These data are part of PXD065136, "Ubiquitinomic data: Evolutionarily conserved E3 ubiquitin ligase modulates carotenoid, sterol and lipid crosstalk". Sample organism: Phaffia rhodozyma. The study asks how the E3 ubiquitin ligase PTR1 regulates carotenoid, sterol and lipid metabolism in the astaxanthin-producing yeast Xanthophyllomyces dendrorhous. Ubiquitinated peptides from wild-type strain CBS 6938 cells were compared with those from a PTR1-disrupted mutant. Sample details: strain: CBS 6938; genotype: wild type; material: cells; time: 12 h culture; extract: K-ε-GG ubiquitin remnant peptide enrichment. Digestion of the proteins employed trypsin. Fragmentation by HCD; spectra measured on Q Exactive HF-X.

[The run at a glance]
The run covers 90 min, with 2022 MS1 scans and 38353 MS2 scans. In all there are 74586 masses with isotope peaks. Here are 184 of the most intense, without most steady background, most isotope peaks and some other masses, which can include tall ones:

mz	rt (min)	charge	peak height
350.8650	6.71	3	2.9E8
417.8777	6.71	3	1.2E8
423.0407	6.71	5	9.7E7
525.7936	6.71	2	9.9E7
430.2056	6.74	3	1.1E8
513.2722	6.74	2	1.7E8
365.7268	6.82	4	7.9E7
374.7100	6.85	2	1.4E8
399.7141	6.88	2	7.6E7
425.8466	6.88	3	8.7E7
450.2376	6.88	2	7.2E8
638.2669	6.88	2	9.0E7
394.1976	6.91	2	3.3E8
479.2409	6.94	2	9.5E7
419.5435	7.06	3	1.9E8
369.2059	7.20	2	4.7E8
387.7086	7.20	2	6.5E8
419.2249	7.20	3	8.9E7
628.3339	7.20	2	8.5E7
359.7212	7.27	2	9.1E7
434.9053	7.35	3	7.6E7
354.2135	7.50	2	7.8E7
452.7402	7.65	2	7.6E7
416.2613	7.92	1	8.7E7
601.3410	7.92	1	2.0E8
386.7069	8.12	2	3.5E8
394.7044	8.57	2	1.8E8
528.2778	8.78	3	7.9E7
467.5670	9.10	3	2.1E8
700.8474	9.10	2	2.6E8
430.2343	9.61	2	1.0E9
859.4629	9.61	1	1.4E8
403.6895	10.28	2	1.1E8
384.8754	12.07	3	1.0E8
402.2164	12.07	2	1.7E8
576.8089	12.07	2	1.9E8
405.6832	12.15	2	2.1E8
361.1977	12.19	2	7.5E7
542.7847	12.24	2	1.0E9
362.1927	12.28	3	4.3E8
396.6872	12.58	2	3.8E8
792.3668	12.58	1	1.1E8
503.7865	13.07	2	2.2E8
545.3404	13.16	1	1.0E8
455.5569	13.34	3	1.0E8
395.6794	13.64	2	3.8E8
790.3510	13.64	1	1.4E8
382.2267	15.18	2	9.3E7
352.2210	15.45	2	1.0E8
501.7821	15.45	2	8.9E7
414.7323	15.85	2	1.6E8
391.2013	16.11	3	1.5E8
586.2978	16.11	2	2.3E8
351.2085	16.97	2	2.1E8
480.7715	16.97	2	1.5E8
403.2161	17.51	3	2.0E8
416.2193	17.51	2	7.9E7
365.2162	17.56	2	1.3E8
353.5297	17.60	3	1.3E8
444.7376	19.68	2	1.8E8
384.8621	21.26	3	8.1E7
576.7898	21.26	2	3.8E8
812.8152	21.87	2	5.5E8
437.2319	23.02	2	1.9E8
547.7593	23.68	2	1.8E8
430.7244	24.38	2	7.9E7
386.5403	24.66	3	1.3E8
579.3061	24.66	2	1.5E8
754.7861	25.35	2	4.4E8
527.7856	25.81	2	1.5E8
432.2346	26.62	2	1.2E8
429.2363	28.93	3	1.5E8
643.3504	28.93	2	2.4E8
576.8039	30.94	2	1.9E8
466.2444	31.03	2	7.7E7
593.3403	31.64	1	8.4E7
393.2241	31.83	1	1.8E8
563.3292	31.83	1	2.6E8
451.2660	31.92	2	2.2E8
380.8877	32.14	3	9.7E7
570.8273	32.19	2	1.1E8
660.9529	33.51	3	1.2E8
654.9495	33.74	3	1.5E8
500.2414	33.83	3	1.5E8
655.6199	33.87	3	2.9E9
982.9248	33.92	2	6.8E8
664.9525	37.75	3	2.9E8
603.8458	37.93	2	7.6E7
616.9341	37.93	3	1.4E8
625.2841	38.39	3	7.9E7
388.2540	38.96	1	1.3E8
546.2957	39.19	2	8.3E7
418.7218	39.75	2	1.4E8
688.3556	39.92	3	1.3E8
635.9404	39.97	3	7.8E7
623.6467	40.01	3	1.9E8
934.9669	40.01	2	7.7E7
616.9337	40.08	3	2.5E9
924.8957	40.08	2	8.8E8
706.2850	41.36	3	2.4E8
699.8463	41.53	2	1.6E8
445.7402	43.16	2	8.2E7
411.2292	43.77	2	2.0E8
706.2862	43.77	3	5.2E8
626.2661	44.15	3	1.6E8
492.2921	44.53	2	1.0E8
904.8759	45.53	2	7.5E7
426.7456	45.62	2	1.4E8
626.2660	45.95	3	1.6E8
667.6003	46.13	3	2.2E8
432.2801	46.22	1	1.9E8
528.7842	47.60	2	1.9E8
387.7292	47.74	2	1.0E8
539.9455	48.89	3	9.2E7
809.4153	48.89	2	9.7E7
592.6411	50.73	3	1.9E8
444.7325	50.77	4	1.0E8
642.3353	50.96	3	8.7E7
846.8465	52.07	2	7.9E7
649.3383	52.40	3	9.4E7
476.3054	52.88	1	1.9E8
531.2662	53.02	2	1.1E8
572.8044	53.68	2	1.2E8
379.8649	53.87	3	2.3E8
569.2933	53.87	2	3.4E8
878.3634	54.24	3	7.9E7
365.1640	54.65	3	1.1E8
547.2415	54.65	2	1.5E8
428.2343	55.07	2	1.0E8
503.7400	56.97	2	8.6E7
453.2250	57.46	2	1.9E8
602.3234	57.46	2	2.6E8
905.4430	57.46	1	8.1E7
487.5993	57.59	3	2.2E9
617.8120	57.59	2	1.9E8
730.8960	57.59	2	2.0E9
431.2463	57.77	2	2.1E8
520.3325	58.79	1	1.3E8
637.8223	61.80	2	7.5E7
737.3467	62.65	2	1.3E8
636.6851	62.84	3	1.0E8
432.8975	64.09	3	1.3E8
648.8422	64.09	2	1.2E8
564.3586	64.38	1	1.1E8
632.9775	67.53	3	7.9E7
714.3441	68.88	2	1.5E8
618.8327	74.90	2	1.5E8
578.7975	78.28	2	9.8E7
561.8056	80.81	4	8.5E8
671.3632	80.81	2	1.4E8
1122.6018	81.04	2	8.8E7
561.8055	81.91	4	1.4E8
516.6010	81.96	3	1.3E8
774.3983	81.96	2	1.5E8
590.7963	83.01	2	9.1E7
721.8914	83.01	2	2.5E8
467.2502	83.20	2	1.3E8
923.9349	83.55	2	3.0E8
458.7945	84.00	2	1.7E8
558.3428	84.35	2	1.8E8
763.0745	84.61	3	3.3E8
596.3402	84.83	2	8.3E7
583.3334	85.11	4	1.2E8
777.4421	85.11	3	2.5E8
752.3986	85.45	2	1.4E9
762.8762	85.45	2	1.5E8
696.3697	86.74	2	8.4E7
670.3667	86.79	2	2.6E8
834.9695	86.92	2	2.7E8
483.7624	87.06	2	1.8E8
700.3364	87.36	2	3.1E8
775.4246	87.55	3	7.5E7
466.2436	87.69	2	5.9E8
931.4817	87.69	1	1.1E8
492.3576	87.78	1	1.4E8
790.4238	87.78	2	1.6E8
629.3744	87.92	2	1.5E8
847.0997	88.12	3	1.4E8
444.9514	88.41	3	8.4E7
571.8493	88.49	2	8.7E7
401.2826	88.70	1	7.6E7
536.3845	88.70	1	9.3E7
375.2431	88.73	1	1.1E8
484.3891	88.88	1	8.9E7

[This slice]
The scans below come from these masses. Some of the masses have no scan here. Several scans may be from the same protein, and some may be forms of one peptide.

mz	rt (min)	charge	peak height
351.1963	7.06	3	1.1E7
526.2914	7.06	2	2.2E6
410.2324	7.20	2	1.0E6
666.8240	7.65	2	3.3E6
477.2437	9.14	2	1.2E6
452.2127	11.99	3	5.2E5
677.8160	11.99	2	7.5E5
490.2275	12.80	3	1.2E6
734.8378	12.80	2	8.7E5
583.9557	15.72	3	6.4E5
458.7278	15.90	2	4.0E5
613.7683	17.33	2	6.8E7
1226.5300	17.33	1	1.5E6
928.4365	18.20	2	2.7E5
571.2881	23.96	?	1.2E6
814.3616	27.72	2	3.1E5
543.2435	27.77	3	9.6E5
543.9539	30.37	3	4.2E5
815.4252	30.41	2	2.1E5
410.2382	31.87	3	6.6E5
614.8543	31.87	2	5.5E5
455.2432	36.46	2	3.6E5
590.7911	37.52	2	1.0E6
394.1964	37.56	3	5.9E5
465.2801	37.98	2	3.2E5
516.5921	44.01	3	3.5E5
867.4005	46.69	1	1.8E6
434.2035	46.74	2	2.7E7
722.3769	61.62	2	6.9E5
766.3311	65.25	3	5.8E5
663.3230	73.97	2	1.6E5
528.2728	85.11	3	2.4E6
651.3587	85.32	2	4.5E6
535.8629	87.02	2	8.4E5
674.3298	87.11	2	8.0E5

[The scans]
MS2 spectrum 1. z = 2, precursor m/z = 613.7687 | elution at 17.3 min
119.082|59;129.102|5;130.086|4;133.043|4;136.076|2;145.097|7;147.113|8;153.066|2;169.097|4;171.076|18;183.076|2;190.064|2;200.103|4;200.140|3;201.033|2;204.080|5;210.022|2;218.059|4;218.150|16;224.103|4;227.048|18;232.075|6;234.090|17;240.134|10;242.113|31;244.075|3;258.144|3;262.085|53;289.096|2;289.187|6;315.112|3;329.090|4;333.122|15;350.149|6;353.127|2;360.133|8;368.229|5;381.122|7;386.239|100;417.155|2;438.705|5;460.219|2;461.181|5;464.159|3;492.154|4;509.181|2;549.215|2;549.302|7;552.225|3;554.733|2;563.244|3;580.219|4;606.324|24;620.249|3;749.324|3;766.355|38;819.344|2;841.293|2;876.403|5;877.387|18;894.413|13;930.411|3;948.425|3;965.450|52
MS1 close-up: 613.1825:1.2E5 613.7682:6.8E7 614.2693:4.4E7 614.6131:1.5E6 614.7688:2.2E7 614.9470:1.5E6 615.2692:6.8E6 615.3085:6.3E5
Fragment ions:
y1	147.11
y2	218.15
y3	289.19
y4	386.24
y5	549.30
y6	606.32
y7	766.36
y8	894.41
y9	965.45
y10++	563.24
b2	262.09
b3	333.12
b4	461.18
b7	841.29
y1-H2O	129.10
y1-NH3	130.09
y2-H2O	200.14
y4-H2O	368.23
y7-NH3	749.32
y8-NH3	877.39
y9-NH3	948.43
y10-NH3++	554.73
b2-H2O	244.08
b3-H2O	315.11
a2	234.09
PA internal	169.10
C[Carbamidomethyl]G-CO internal	190.06
AQ internal	200.10
C[Carbamidomethyl]A-CO internal	204.08
C[Carbamidomethyl]G internal	218.06
C[Carbamidomethyl]A internal	232.08
PAA internal	240.13
QC[Carbamidomethyl] internal	289.10
C[Carbamidomethyl]AQ internal	360.13
C[Carbamidomethyl]GY internal	381.12
AQC[Carbamidomethyl]G internal	417.16
QC[Carbamidomethyl]GY internal	509.18
immonium C(cam)	133.04
immonium Y	136.08
ID: TC[Carbamidomethyl]AQC[Carbamidomethyl]GYPAAK - 0.99

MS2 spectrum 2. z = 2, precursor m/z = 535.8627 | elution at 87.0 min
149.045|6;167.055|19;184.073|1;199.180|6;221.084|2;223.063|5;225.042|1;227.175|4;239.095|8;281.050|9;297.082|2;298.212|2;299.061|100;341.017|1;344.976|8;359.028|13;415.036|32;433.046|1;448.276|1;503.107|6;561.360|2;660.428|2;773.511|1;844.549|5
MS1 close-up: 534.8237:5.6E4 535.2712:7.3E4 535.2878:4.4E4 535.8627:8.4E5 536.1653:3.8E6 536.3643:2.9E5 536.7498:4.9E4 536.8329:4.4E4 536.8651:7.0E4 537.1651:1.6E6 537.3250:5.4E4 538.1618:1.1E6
Fragment ions:
y4	448.28
y5	561.36
y6	660.43
y7	773.51
y8	844.55
b2	227.18
b3	298.21
a2	199.18
ID: LLALVISTLK - 0.90

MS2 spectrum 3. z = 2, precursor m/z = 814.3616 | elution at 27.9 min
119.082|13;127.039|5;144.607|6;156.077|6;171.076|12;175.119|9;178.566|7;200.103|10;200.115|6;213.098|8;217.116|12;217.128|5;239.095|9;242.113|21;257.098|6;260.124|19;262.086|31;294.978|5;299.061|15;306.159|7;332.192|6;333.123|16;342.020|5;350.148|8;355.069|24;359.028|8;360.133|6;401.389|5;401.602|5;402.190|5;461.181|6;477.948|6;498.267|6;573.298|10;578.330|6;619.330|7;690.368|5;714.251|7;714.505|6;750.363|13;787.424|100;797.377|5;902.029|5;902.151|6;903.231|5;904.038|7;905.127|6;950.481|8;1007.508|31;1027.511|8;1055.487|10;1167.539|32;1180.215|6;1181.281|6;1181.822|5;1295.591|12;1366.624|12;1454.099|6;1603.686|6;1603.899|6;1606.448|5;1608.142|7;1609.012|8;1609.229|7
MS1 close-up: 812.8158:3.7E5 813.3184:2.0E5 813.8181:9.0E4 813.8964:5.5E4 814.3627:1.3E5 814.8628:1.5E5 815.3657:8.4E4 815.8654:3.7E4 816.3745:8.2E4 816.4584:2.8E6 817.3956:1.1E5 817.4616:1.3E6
Compared with scan 1, the neutral mass is about 401.19 Da heavier. Recurring here: that scan's b2, b3 and b4. Moved by the same mass: scan 1's y2 to 619.33 (y4 here), y3 to 690.37 (y5 here), y4 to 787.42 (y6 here), y5 to 950.48 (y7 here), y6 to 1007.51 (y8 here).
Fragment ions:
y1	175.12
y2	306.16
y4	619.33
y5	690.37
y6	787.42
y7	950.48
y8	1007.51
y9	1167.54
y10	1295.59
y11	1366.62
b2	262.09
b3	333.12
b4	461.18
AQ internal	200.10
C[Carbamidomethyl]AQ internal	360.13
ID: TC[Carbamidomethyl]AQC[Carbamidomethyl]GYPAAK[GG]MR - 0.99

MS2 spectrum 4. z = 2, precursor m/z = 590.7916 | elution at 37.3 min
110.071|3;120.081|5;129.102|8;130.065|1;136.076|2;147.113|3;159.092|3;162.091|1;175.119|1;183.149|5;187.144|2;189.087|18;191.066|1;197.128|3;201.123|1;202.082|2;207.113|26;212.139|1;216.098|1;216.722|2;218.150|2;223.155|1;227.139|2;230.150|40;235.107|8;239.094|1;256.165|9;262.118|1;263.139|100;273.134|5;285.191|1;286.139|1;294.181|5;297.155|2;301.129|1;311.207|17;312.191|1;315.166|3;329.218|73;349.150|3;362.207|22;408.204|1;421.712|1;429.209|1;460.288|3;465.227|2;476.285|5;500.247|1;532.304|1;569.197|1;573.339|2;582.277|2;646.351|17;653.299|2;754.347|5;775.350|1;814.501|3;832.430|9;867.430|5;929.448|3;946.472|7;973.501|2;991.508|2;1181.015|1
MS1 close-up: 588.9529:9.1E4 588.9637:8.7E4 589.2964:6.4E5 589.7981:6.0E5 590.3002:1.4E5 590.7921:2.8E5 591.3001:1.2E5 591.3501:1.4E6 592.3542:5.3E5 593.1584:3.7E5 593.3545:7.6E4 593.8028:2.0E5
Fragment ions:
y1	147.11
y2	218.15
y3	460.29
y5	646.35
y6	832.43
y7	946.47
b2	235.11
b3	349.15
y1-H2O	129.10
y2-NH3	201.12
y5-NH3++	315.17
y6-NH3++	408.20
y7-NH3	929.45
y7-NH3++	465.23
a2	207.11
precursor-NH3++	582.28
GEK[GG] internal	429.21
GEK[GG]A internal	500.25
immonium F	120.08
immonium W	159.09
ID: SFNWGEK[GG]AK - 0.99

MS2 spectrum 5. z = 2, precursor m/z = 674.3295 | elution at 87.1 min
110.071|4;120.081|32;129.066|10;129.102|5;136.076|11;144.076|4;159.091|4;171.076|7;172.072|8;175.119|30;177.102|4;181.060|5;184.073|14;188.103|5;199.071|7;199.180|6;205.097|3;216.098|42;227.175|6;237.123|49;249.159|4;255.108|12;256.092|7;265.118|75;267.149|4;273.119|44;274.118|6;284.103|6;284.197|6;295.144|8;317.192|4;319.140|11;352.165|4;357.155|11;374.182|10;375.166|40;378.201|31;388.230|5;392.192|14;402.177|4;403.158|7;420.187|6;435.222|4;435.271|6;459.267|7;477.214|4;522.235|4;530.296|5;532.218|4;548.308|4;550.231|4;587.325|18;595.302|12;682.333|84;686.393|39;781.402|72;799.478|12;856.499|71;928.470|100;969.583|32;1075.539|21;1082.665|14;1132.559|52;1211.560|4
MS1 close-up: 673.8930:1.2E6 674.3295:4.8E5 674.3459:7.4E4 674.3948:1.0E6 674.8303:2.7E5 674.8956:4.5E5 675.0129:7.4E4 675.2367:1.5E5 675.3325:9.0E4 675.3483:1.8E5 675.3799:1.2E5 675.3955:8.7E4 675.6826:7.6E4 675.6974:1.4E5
Fragment ions:
y1	175.12
y3	435.27
y4	595.30
y5	682.33
y6	781.40
y7	928.47
y8	1075.54
y9	1132.56
b2	216.10
b3	273.12
b4	420.19
b2-NH3	199.07
b3-H2O	255.11
b3-NH3	256.09
b4-H2O	402.18
b4-NH3	403.16
b5-NH3	550.23
a2	188.10
a4	392.19
NG-CO internal	144.08
NG internal	172.07
GF-CO internal	177.10
GF internal	205.10
FF-CO internal	267.15
FF internal	295.14
NGF internal	319.14
GFF internal	352.17
immonium F	120.08
ID: TNGFFVSC[Carbamidomethyl]FIR - 0.99
Looks chimeric with: TYLLGIVQAAAAR (2+, m/z 673.89): b2 265.12, y3 317.19, b3 378.20, y4 388.23, y5 459.27, b5 548.31, y6 587.33, y7 686.39, y8 799.48, y9 856.50, y10 969.58, y11 1082.67

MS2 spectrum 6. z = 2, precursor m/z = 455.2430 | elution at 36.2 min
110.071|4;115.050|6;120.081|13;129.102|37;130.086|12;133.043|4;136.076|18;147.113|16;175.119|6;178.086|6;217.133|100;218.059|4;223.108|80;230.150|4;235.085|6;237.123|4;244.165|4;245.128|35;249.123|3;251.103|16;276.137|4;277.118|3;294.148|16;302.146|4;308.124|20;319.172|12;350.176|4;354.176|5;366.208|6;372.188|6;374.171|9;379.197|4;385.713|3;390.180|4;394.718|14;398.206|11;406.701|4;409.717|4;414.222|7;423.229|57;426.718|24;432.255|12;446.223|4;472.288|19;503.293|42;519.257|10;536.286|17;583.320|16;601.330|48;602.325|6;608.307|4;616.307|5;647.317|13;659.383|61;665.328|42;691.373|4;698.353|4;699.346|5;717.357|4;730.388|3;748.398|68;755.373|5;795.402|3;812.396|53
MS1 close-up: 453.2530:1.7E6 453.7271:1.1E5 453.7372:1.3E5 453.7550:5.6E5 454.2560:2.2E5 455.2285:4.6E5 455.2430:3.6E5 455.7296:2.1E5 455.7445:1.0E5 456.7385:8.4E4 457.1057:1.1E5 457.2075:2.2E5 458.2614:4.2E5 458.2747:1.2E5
Fragment ions:
y1	175.12
y3	319.17
y4	432.26
y5	503.29
y7	659.38
b2	251.10
b3	308.12
y3-NH3	302.15
b8-H2O	717.36
a2	223.11
immonium Y	136.08
ID: SYGVAIGSR - 0.99

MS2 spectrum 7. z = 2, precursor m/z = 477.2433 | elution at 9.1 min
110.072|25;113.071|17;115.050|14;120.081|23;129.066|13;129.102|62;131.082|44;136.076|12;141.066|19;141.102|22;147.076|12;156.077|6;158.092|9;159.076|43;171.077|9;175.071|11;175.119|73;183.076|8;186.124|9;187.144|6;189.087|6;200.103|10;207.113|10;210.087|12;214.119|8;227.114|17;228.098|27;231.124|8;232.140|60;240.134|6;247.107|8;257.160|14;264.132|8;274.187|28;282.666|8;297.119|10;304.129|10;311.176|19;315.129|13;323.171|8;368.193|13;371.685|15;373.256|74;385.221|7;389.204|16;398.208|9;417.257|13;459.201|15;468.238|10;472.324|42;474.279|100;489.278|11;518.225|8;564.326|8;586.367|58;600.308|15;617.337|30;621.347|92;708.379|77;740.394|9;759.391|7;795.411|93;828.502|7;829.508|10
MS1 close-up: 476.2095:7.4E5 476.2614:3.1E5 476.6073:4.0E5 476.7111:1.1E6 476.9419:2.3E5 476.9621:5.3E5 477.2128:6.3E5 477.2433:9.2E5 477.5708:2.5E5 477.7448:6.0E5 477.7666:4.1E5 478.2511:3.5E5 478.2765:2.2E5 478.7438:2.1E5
Fragment ions:
y1	175.12
y2	417.26
y3	474.28
y4	621.35
y4++	311.18
y5	708.38
y6	795.41
y6++	398.21
b2	159.08
y1-NH3	158.09
y6-H2O++	389.20
b2-H2O	141.07
b3-H2O	228.10
b4-H2O	315.13
a2	131.08
precursor-H2O++	468.24
SS-CO internal	147.08
TS-H2O internal	171.08
SS internal	175.07
TS internal	189.09
immonium F	120.08
ID: GTSSFGK[GG]R - 0.99

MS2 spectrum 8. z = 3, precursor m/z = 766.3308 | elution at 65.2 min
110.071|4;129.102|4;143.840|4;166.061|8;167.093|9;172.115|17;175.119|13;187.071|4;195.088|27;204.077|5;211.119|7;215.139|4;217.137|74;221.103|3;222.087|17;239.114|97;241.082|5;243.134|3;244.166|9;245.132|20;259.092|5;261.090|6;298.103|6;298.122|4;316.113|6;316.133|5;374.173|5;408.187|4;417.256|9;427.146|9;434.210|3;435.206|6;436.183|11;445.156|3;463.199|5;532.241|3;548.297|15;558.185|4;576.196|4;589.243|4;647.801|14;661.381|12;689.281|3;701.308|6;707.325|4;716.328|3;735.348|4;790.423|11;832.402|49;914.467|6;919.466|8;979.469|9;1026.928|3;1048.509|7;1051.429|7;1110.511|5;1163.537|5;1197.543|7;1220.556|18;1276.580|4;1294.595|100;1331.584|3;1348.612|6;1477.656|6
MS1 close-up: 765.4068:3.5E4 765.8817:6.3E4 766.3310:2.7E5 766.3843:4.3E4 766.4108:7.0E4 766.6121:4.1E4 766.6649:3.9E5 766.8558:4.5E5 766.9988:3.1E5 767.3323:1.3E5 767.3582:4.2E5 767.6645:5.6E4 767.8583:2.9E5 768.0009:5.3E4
Fragment ions:
y1	175.12
y2	417.26
y3	548.30
y4	661.38
y5	790.42
y6	919.47
y7	1048.51
y8	1163.54
y9	1220.56
y10	1348.61
y11	1477.66
y16++	1026.93
b2	245.13
b3	374.17
b6	689.28
y10-NH3	1331.58
a2	217.14
EGE-H2O internal	298.10
EGE internal	316.11
EGEE internal	445.16
ID: MIEGEEMEQGDEEELMK[GG]R - 0.99
Looks chimeric with: THPSMFPPSC[Carbamidomethyl]FPK (2+, m/z 766.86): b2 239.11, y2 244.17, b6 701.31, y6 735.35, y7 832.40, y8 979.47, y9 1110.51, y10 1197.54, y11 1294.60

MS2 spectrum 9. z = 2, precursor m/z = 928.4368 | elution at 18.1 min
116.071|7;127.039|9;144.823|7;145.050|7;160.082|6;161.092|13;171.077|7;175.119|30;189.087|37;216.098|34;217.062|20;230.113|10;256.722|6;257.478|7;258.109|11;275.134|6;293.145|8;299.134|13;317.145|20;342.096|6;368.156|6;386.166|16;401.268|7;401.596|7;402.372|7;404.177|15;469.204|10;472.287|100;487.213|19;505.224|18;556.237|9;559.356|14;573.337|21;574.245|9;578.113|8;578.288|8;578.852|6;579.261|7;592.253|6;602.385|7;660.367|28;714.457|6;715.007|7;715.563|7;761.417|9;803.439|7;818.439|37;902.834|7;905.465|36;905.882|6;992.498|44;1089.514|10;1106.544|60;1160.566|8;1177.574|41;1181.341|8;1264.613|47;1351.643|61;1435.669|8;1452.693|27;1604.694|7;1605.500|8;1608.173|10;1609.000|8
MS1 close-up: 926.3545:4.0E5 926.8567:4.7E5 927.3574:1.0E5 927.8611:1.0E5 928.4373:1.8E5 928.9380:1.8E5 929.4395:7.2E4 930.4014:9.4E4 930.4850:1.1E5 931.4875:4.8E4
Fragment ions:
y1	175.12
y4	472.29
y5	573.34
y6	660.37
y7	761.42
y8	818.44
y9	905.47
y10	992.50
y11	1106.54
y12	1177.57
y13	1264.61
y14	1351.64
y15	1452.69
b2	189.09
b4	404.18
b5	505.22
b6	592.25
y11-NH3	1089.51
y15-NH3	1435.67
b2-H2O	171.08
b3-H2O	258.11
b4-H2O	386.17
b5-H2O	487.21
b6-H2O	574.25
a2	161.09
SQ internal	216.10
QT internal	230.11
TSQ-H2O internal	299.13
TSQ internal	317.15
ID: STSQTSSANSSGTSTPTVR - 0.99

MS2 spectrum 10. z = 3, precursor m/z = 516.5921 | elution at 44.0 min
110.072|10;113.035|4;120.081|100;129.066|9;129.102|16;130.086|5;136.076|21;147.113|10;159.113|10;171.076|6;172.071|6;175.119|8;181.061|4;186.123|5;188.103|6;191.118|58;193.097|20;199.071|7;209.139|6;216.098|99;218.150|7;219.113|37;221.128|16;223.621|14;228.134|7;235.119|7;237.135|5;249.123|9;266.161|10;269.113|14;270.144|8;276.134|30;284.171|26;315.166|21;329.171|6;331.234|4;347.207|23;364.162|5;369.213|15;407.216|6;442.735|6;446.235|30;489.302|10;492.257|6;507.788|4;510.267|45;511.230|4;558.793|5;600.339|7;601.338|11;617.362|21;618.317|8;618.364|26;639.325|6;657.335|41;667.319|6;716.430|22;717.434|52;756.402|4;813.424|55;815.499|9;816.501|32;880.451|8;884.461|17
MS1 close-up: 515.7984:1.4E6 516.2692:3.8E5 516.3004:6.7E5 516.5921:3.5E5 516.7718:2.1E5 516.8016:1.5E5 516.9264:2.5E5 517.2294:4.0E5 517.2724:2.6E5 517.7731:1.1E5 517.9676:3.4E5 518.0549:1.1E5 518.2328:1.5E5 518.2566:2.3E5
Fragment ions:
y1	175.12
y4	446.24
y4++	223.62
y6	618.32
y8	880.45
y10++	558.79
a2	193.10
immonium H	110.07
immonium Y	136.08
ID: GYNPHVYVTAPSSR - 0.90
Looks chimeric with: TNVVQSALAK (2+, m/z 515.80): y1 147.11, b2 216.10, y2 218.15, b3 315.17, y3 331.23, y5 489.30, y6 617.36, y7 716.43, y8 815.50

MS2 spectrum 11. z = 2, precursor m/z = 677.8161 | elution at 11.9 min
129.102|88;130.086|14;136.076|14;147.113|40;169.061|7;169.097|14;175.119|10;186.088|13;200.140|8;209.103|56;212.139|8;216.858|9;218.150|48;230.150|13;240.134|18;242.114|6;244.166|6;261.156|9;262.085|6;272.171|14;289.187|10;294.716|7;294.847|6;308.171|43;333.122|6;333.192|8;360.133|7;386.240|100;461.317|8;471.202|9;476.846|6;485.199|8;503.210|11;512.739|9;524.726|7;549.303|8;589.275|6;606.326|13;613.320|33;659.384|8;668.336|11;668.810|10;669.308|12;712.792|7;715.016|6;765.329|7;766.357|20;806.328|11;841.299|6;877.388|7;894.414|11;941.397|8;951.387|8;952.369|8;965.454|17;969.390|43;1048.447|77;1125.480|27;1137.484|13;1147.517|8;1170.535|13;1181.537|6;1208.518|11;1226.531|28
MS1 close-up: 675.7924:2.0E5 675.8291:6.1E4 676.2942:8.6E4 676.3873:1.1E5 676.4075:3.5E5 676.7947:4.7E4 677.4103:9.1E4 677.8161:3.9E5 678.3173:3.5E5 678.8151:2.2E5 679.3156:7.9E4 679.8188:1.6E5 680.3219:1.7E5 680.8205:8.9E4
Compared with scan 1, the neutral mass is about 128.09 Da heavier. Recurring here: that scan's y2, y3, y4, y5, y6, y7, y8 and y9. Shifted by that mass: that scan's b4 to 589.28 (b5 here), b7 to 969.39 (b8 here).
Fragment ions:
y1	147.11
y2	218.15
y3	289.19
y4	386.24
y5	549.30
y6	606.33
y7	766.36
y8	894.41
y9	965.45
y10	1125.48
y11	1226.53
b2	230.15
b5	589.28
b7	806.33
b8	969.39
b8++	485.20
b10	1137.48
b11	1208.52
y1-H2O	129.10
y1-NH3	130.09
y2-H2O	200.14
y8-NH3	877.39
b2-H2O	212.14
b8-H2O	951.39
b8-NH3	952.37
b9-H2O++	524.73
a8	941.40
precursor-H2O++	668.81
precursor-NH3++	669.31
PA internal	169.10
PAA internal	240.13
TC[Carbamidomethyl] internal	262.09
TC[Carbamidomethyl]A internal	333.12
C[Carbamidomethyl]AQ internal	360.13
immonium Y	136.08
ID: KTC[Carbamidomethyl]AQC[Carbamidomethyl]GYPAAK - 0.99

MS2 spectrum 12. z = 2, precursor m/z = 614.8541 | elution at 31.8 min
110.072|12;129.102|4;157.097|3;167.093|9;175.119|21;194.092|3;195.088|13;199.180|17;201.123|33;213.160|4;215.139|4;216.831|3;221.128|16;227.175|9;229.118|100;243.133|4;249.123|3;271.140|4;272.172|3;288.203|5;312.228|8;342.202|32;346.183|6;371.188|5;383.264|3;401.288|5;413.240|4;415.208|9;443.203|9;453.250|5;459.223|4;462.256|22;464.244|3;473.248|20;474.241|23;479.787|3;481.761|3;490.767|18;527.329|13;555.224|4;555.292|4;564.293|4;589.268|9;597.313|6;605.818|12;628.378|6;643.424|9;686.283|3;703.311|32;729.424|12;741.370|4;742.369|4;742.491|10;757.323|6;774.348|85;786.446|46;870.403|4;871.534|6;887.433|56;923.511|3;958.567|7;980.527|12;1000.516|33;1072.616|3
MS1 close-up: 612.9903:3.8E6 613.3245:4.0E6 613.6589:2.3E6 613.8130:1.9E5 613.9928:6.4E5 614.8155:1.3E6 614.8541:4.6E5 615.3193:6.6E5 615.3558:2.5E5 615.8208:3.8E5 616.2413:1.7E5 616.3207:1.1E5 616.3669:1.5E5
Fragment ions:
y1	175.12
y2	288.20
y3	401.29
y4	643.42
y5	742.49
y6	871.53
y7	958.57
y7++	479.79
y8	1072.62
b2	157.10
b3	271.14
a2	129.10
ID: VGNSEVK[GG]IIR - 0.90
Looks chimeric with: TFGHGTTPAAIR (2+, m/z 614.83): b2 249.12, b4 443.20, y5 527.33, y6 628.38, y7 729.42, y8 786.45, y9 923.51, y10 980.53

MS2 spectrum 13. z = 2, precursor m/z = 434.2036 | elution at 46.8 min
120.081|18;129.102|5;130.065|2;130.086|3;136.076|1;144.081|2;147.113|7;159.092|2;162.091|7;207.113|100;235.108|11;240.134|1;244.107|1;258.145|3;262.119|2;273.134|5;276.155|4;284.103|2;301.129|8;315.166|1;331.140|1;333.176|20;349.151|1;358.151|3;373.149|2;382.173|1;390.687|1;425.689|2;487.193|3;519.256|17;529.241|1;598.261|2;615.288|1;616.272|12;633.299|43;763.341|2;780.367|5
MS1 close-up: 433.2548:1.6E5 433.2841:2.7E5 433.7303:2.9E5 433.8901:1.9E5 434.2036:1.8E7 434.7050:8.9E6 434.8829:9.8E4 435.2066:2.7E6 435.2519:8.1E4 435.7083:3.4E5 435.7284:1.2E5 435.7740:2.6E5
Compared with scan 4, this peptide measures about 313.18 Da lighter. The peaks in common include scan 4's b2, b3 and y1. Moved by the same mass: scan 4's y5 to 333.18 (y3 here), y6 to 519.26 (y4 here), y7 to 633.30 (y5 here).
Fragment ions:
y1	147.11
y2	276.16
y3	333.18
y4	519.26
y5	633.30
y6	780.37
y6++	390.69
b2	235.11
b3	349.15
y1-H2O	129.10
y1-NH3	130.09
y2-H2O	258.15
y3-H2O	315.17
y5-H2O	615.29
y5-NH3	616.27
y6-NH3	763.34
y6-NH3++	382.17
b3-H2O	331.14
a2	207.11
precursor-NH3++	425.69
WG internal	244.11
FN internal	262.12
NW-CO internal	273.13
NW internal	301.13
NWG internal	358.15
WGE internal	373.15
NWGE internal	487.19
immonium F	120.08
immonium W	159.09
ID: SFNWGEK - 0.99

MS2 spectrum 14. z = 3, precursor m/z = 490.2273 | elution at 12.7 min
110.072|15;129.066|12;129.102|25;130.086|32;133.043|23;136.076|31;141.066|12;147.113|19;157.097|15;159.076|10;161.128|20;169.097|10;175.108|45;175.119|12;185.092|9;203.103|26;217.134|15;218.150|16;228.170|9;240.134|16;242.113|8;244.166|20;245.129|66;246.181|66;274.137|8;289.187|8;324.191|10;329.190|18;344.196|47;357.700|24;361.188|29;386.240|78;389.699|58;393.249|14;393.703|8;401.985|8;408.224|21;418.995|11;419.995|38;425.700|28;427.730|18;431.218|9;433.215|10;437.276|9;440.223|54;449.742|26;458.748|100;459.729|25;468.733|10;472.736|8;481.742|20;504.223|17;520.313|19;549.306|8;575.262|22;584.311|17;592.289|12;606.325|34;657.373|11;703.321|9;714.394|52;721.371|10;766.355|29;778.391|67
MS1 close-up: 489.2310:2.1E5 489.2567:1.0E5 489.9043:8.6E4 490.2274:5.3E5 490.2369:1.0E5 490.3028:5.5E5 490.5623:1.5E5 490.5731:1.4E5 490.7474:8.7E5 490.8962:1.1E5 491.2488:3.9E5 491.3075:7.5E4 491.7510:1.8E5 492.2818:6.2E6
Relative to scan 11, this peptide measures about 114.04 Da heavier. Shared peaks include that scan's y1, y2, y3, y4, y5, y6 and y7. Shifted by that mass: that scan's b2 to 344.20, b5 to 703.32.
Fragment ions:
y1	147.11
y2	218.15
y3	289.19
y4	386.24
y5	549.31
y6	606.33
y7	766.36
b2	344.20
b3	504.22
b4	575.26
b5	703.32
y1-H2O	129.10
y1-NH3	130.09
PAA internal	240.13
immonium C(cam)	133.04
immonium Y	136.08
ID: K[GG]TC[Carbamidomethyl]AQC[Carbamidomethyl]GYPAAK - 0.99

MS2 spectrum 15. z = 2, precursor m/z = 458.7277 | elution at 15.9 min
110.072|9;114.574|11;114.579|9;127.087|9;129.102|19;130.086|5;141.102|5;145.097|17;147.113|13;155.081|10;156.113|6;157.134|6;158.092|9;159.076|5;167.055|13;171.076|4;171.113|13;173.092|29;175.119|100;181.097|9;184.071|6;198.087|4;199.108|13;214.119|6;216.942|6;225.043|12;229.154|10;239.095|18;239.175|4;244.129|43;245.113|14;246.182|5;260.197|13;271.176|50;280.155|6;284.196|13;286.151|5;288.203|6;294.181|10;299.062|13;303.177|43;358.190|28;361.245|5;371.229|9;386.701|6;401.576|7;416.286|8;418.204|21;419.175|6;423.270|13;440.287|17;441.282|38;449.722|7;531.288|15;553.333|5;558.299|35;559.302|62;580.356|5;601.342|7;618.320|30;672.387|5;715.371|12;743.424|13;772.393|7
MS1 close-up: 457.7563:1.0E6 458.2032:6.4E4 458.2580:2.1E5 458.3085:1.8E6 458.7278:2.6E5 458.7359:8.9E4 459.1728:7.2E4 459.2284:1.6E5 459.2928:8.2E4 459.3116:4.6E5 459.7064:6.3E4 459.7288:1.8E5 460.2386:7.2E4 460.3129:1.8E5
Fragment ions:
y1	175.12
y2	303.18
y3	418.20
y4	531.29
y5	618.32
y6	715.37
y6++	358.19
y7	772.39
y7++	386.70
y1-NH3	158.09
y2-NH3	286.15
b3-H2O	184.07
precursor-H2O++	449.72
ID: GSGPSIDQR - 0.99

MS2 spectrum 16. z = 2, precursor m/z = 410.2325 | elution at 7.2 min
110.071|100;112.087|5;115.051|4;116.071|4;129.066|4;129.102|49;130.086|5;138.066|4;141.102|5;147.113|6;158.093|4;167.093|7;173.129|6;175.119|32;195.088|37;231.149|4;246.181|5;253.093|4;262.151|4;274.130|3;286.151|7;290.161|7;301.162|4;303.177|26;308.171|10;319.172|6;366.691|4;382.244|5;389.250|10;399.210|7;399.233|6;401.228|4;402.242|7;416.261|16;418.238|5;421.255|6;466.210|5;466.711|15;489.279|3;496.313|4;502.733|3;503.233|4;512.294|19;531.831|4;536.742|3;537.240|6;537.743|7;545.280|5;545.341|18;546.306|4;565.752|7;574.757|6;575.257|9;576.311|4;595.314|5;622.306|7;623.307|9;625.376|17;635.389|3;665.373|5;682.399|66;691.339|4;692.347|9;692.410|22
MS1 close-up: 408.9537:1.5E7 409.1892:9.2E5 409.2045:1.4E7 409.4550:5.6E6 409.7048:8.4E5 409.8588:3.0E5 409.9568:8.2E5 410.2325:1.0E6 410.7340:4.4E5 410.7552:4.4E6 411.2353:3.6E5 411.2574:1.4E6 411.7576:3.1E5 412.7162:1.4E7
Fragment ions:
y1	175.12
y2	262.15
y3	399.21
y4	512.29
y5	625.38
y6	682.40
b2	195.09
b3	308.17
b4	421.26
y1-NH3	158.09
y6-NH3	665.37
b3-H2O	290.16
a2	167.09
precursor-H2O++	401.23
immonium H	110.07
immonium R-NH3	112.09
ID: HGILHSR - 0.99

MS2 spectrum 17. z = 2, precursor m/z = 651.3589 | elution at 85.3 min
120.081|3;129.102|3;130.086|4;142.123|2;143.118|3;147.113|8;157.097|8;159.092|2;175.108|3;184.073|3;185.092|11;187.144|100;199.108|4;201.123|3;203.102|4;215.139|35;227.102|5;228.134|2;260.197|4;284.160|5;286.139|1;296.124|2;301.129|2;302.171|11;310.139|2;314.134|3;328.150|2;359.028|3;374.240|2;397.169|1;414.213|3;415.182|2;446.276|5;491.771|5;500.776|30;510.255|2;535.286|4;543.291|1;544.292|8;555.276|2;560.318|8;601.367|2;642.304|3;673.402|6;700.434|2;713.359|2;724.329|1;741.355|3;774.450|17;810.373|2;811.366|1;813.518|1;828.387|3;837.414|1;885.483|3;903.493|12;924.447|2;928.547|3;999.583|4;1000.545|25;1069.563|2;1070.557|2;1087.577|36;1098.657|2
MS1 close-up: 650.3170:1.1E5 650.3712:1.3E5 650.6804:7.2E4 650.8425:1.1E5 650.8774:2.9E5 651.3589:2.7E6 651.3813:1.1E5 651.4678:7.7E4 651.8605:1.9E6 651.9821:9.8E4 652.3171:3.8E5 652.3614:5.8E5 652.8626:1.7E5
Fragment ions:
y1	147.11
y2	260.20
y3	446.28
y4	560.32
y5	673.40
y6	774.45
y7	903.49
y8	1000.55
y8++	500.78
y9	1087.58
y9++	544.29
b2	215.14
b3	302.17
y1-H2O	129.10
y1-NH3	130.09
y4-NH3	543.29
y7-H2O	885.48
y8-H2O++	491.77
y9-H2O	1069.56
y9-NH3	1070.56
y9-H2O++	535.29
b3-H2O	284.16
b5-H2O	510.26
a2	187.14
SP-CO internal	157.10
SP internal	185.09
PE-CO internal	199.11
IS internal	201.12
PE internal	227.10
LN internal	228.13
SPE-H2O internal	296.12
NW internal	301.13
PET-H2O internal	310.14
SPE internal	314.13
PET internal	328.15
LNW internal	414.21
SPET internal	415.18
PETLN internal	555.28
PETLNW internal	741.36
immonium W	159.09
ID: TISPETLNWLK - 0.99

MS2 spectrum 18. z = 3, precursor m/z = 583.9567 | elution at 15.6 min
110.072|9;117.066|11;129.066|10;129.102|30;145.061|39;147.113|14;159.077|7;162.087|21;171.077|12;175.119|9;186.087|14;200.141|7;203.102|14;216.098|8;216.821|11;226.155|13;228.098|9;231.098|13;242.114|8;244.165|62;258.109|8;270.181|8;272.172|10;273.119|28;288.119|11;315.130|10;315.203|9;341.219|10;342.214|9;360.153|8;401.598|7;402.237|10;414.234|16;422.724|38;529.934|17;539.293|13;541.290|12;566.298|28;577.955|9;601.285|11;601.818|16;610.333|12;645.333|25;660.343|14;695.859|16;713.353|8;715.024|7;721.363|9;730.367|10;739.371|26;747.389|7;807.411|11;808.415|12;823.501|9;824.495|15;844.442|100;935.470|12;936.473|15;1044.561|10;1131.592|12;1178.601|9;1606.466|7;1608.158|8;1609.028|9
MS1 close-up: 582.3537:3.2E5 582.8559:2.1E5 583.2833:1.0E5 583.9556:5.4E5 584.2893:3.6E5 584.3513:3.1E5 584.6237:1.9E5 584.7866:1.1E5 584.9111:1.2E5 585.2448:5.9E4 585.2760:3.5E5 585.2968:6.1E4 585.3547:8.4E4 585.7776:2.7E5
Fragment ions:
y1	147.11
y2	244.17
y3	315.20
y4	402.24
y5	539.29
y6	610.33
y7	747.39
y8	844.44
y8++	422.72
y10	1044.56
y11	1131.59
y11++	566.30
y12++	601.82
y13++	645.33
y14++	695.86
y15++	739.37
b2	145.06
b3	273.12
b4	360.15
y1-H2O	129.10
y2-H2O	226.16
y7-NH3	730.37
a2	117.07
precursor-H2O+++	577.96
SA internal	159.08
GQ internal	186.09
QS internal	216.10
PHAHSA internal	601.29
immonium H	110.07
ID: SGQSTSASSLPHAHSAPK - 0.99

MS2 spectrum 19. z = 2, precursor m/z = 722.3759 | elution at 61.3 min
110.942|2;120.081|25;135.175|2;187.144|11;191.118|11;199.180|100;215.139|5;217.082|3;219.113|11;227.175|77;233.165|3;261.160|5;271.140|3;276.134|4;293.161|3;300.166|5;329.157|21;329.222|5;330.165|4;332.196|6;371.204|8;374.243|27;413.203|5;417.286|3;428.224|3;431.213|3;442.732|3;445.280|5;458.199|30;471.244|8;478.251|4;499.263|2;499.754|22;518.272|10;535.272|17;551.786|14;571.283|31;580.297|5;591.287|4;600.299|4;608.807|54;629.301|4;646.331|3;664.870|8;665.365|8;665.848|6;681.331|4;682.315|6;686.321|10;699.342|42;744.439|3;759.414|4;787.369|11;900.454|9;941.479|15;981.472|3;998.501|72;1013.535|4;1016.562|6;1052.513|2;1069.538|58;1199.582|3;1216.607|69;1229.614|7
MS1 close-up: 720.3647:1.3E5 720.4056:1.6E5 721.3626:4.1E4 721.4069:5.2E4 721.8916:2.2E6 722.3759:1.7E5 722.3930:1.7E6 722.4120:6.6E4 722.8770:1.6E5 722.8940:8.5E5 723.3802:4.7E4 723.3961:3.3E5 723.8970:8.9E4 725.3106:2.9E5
Fragment ions:
y5	629.30
y6	686.32
y7	787.37
y8	900.45
y9	1013.54
y11	1229.61
b2	215.14
b4	431.21
b4-H2O	413.20
a2	187.14
ID: TISEILTGPNNER - 0.90

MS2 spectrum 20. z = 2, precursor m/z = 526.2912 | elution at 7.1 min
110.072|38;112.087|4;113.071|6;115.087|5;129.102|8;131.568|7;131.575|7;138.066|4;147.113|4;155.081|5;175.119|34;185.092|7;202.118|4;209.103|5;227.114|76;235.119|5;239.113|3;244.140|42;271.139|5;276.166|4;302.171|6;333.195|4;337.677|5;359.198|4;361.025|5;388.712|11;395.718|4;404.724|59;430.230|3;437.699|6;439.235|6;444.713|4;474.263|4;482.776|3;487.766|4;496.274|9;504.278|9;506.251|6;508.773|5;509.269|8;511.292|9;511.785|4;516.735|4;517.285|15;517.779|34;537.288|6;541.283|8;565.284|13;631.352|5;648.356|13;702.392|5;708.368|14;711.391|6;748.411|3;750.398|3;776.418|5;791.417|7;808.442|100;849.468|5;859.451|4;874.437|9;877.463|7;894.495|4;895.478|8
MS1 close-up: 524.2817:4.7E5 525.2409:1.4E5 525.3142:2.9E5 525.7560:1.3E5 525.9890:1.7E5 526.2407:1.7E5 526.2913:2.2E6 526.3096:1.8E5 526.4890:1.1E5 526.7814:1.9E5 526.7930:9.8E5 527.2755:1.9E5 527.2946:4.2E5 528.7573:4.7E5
Fragment ions:
y1	175.12
y2	276.17
y4	541.28
y6	711.39
y7	808.44
y7++	404.72
y8++	482.78
b2	244.14
b6	648.36
b7	776.42
b7++	388.71
b8	877.46
b8++	439.24
y7-NH3	791.42
y7-H2O++	395.72
y8-NH3++	474.26
b2-NH3	227.11
b8-H2O	859.45
b8-H2O++	430.23
a8	849.47
precursor-H2O++	517.29
precursor-NH3++	517.78
PG internal	155.08
immonium H	110.07
immonium R-NH3	112.09
ID: SRPGLHQTR - 0.99

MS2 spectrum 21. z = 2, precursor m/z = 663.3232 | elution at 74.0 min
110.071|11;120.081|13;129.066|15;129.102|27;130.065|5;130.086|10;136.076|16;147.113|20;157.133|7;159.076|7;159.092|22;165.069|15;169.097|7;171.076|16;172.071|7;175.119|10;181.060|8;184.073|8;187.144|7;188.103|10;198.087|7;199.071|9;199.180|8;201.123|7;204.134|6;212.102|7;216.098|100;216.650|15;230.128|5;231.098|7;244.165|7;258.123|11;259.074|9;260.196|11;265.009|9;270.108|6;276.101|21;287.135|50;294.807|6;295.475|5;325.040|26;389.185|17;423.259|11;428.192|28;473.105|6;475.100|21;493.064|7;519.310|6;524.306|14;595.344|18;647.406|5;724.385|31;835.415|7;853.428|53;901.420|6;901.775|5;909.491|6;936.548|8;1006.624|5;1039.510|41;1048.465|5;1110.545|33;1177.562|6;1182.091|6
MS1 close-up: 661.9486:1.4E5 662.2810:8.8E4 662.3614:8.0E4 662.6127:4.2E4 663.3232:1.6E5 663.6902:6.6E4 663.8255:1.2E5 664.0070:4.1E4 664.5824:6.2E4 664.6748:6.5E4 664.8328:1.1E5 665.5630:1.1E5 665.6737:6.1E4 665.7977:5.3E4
Fragment ions:
y1	147.11
y2	260.20
y3	423.26
y4	524.31
y5	595.34
y6	724.39
y7	853.43
y8	1039.51
y9	1110.55
b2	216.10
b3	287.14
y1-H2O	129.10
y1-NH3	130.09
y7-H2O	835.42
b2-H2O	198.09
b2-NH3	199.07
b3-NH3	270.11
a2	188.10
AW-CO internal	230.13
AW internal	258.12
immonium Y	136.08
immonium W	159.09
ID: TNAWEEATYLK - 0.99

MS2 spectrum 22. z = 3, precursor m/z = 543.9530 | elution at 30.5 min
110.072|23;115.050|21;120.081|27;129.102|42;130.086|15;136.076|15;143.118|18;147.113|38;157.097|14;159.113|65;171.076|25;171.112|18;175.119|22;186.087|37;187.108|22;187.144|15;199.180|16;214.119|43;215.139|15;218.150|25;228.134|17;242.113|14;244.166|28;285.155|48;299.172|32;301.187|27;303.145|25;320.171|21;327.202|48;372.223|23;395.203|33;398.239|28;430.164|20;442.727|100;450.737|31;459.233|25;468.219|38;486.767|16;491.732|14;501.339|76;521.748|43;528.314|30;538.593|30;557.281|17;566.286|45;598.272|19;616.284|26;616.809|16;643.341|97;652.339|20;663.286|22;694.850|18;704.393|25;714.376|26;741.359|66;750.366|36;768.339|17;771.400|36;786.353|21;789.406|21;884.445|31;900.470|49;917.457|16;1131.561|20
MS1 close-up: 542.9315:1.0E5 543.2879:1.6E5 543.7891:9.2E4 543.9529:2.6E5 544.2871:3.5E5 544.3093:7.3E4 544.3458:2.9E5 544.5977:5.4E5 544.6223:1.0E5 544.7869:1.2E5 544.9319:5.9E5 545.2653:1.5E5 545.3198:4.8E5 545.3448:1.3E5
Fragment ions:
y1	147.11
y5	704.39
y9	1131.56
y9++	566.29
y10++	616.81
b2	157.10
b3	285.16
b4	398.24
y1-NH3	130.09
y2-NH3	372.22
y9-H2O++	557.28
a2	129.10
ID: VGQITPSDQSDLK[GG]K - 0.90

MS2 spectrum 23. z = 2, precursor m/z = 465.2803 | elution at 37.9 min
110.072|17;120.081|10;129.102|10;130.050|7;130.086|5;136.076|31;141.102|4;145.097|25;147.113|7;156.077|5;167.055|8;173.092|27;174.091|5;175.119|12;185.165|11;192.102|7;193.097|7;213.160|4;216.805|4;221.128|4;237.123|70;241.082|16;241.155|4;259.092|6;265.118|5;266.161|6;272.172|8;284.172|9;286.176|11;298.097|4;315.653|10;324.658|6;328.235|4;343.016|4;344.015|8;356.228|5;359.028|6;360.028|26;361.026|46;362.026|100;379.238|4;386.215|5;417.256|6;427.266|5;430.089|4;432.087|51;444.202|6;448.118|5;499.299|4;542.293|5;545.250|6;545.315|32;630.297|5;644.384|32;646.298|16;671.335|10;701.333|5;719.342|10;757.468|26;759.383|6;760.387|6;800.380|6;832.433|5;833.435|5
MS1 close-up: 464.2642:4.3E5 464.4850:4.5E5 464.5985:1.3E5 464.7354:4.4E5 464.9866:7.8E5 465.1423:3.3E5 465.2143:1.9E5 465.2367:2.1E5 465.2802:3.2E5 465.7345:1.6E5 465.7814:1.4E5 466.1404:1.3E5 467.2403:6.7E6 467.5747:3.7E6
Fragment ions:
y1	175.12
y2	417.26
y3	545.32
y5	757.47
y5++	379.24
b2	173.09
a2	145.10
ID: TAVLQK[GG]R - 0.30; else TALVQK[GG]R - 0.05
Looks chimeric with: TYPPHTNTALLTTC[Carbamidomethyl]HK (4+, m/z 464.48): y1 147.11, b2 265.12, y2 284.17, y3 444.20, y4 545.25, y5 646.30, y6 759.38

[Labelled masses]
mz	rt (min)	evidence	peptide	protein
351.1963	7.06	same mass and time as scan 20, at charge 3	SRPGLHQTR	Nitrogen regulatory protein areA GATA-like domain-containing protein (A0A0F7SKR6)
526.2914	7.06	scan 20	SRPGLHQTR	Nitrogen regulatory protein areA GATA-like domain-containing protein (A0A0F7SKR6)
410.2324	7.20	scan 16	HGILHSR	dolichyl-phosphate beta-glucosyltransferase (A0A0F7SKU9)
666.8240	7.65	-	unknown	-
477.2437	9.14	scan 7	GTSSFGK[GG]R	Ribosomal protein L37 (A0A0F7SK53)
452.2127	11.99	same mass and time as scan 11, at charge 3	KTC[Carbamidomethyl]AQC[Carbamidomethyl]GYPAAK	Ribosomal protein L37 (A0A0F7SK53)
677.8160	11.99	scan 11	KTC[Carbamidomethyl]AQC[Carbamidomethyl]GYPAAK	Ribosomal protein L37 (A0A0F7SK53)
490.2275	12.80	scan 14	K[GG]TC[Carbamidomethyl]AQC[Carbamidomethyl]GYPAAK	Ribosomal protein L37 (A0A0F7SK53)
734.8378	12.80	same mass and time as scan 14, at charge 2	K[GG]TC[Carbamidomethyl]AQC[Carbamidomethyl]GYPAAK	Ribosomal protein L37 (A0A0F7SK53)
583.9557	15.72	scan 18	SGQSTSASSLPHAHSAPK	Nitrogen regulatory protein areA GATA-like domain-containing protein (A0A0F7SKR6)
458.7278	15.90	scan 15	GSGPSIDQR	Nitrogen regulatory protein areA GATA-like domain-containing protein (A0A0F7SKR6)
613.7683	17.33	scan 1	TC[Carbamidomethyl]AQC[Carbamidomethyl]GYPAAK	Ribosomal protein L37 (A0A0F7SK53)
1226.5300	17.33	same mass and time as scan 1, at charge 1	TC[Carbamidomethyl]AQC[Carbamidomethyl]GYPAAK	Ribosomal protein L37 (A0A0F7SK53)
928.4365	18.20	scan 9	STSQTSSANSSGTSTPTVR	Nitrogen regulatory protein areA GATA-like domain-containing protein (A0A0F7SKR6)
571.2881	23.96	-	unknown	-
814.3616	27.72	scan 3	TC[Carbamidomethyl]AQC[Carbamidomethyl]GYPAAK[GG]MR	Ribosomal protein L37 (A0A0F7SK53)
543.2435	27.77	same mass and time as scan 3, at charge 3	TC[Carbamidomethyl]AQC[Carbamidomethyl]GYPAAK[GG]MR	Ribosomal protein L37 (A0A0F7SK53)
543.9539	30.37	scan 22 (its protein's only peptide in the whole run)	VGQITPSDQSDLK[GG]K	Uncharacterized protein (A0A0F7SI74) (rests on one peptide)
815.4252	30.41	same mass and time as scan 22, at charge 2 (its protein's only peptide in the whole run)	VGQITPSDQSDLK[GG]K	Uncharacterized protein (A0A0F7SI74) (rests on one peptide)
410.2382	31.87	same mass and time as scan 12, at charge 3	VGNSEVK[GG]IIR	Nitrogen regulatory protein areA GATA-like domain-containing protein (A0A0F7SKR6)
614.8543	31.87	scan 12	VGNSEVK[GG]IIR	Nitrogen regulatory protein areA GATA-like domain-containing protein (A0A0F7SKR6)
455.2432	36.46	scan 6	SYGVAIGSR	dolichyl-phosphate beta-glucosyltransferase (A0A0F7SKU9)
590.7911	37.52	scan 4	SFNWGEK[GG]AK	Ribosomal protein L37 (A0A0F7SK53)
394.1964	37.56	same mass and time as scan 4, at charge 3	SFNWGEK[GG]AK	Ribosomal protein L37 (A0A0F7SK53)
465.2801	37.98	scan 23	TAVLQK[GG]R (only a guess)	Aaa-domain-containing protein (A0A0F7SM93), if the peptide is right
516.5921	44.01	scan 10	GYNPHVYVTAPSSR	Aaa-domain-containing protein (A0A0F7SM93)
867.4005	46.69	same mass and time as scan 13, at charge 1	SFNWGEK	Ribosomal protein L37 (A0A0F7SK53)
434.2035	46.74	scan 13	SFNWGEK	Ribosomal protein L37 (A0A0F7SK53)
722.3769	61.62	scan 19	TISEILTGPNNER	Nitrogen regulatory protein areA GATA-like domain-containing protein (A0A0F7SKR6)
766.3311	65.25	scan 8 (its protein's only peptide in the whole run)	MIEGEEMEQGDEEELMK[GG]R	Permease of the major facilitator superfamily (A0A0F7SG50) (rests on one peptide)
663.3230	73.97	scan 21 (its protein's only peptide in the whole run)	TNAWEEATYLK	D-aspartate oxidase (A0A0F7SWF1) (rests on one peptide)
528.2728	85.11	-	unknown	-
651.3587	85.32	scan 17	TISPETLNWLK	Nitrogen regulatory protein areA GATA-like domain-containing protein (A0A0F7SKR6)
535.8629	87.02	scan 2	LLALVISTLK	Proliferation-associated nucleolar protein (NOL1) (A0A0F7SHU5)
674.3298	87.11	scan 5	TNGFFVSC[Carbamidomethyl]FIR	Proliferation-associated nucleolar protein (NOL1) (A0A0F7SHU5)

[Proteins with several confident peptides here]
- Scans 1, 3, 4, 7, 11, 13 and 14: 6 peptides of Ribosomal protein L37 (A0A0F7SK53, Phaffia rhodozyma). These scans cover residues 4-11 and 32-54 of its 91 residues.
- Scans 2 and 5: 2 peptides of Proliferation-associated nucleolar protein (NOL1) (A0A0F7SHU5, Phaffia rhodozyma). These scans cover residues 38-47 and 456-466 of its 559 residues.
- Scans 6 and 16: 2 peptides of dolichyl-phosphate beta-glucosyltransferase (A0A0F7SKU9, Phaffia rhodozyma). These scans cover residues 198-204 and 284-292 of its 449 residues.
- Scans 9, 12, 15, 17, 18, 19 and 20: 7 peptides of Nitrogen regulatory protein areA GATA-like domain-containing protein (A0A0F7SKR6, Phaffia rhodozyma). These scans cover residues 87-97, 143-155, 185-193, 441-459, 482-491, 899-916 and 944-952 of its 1026 residues.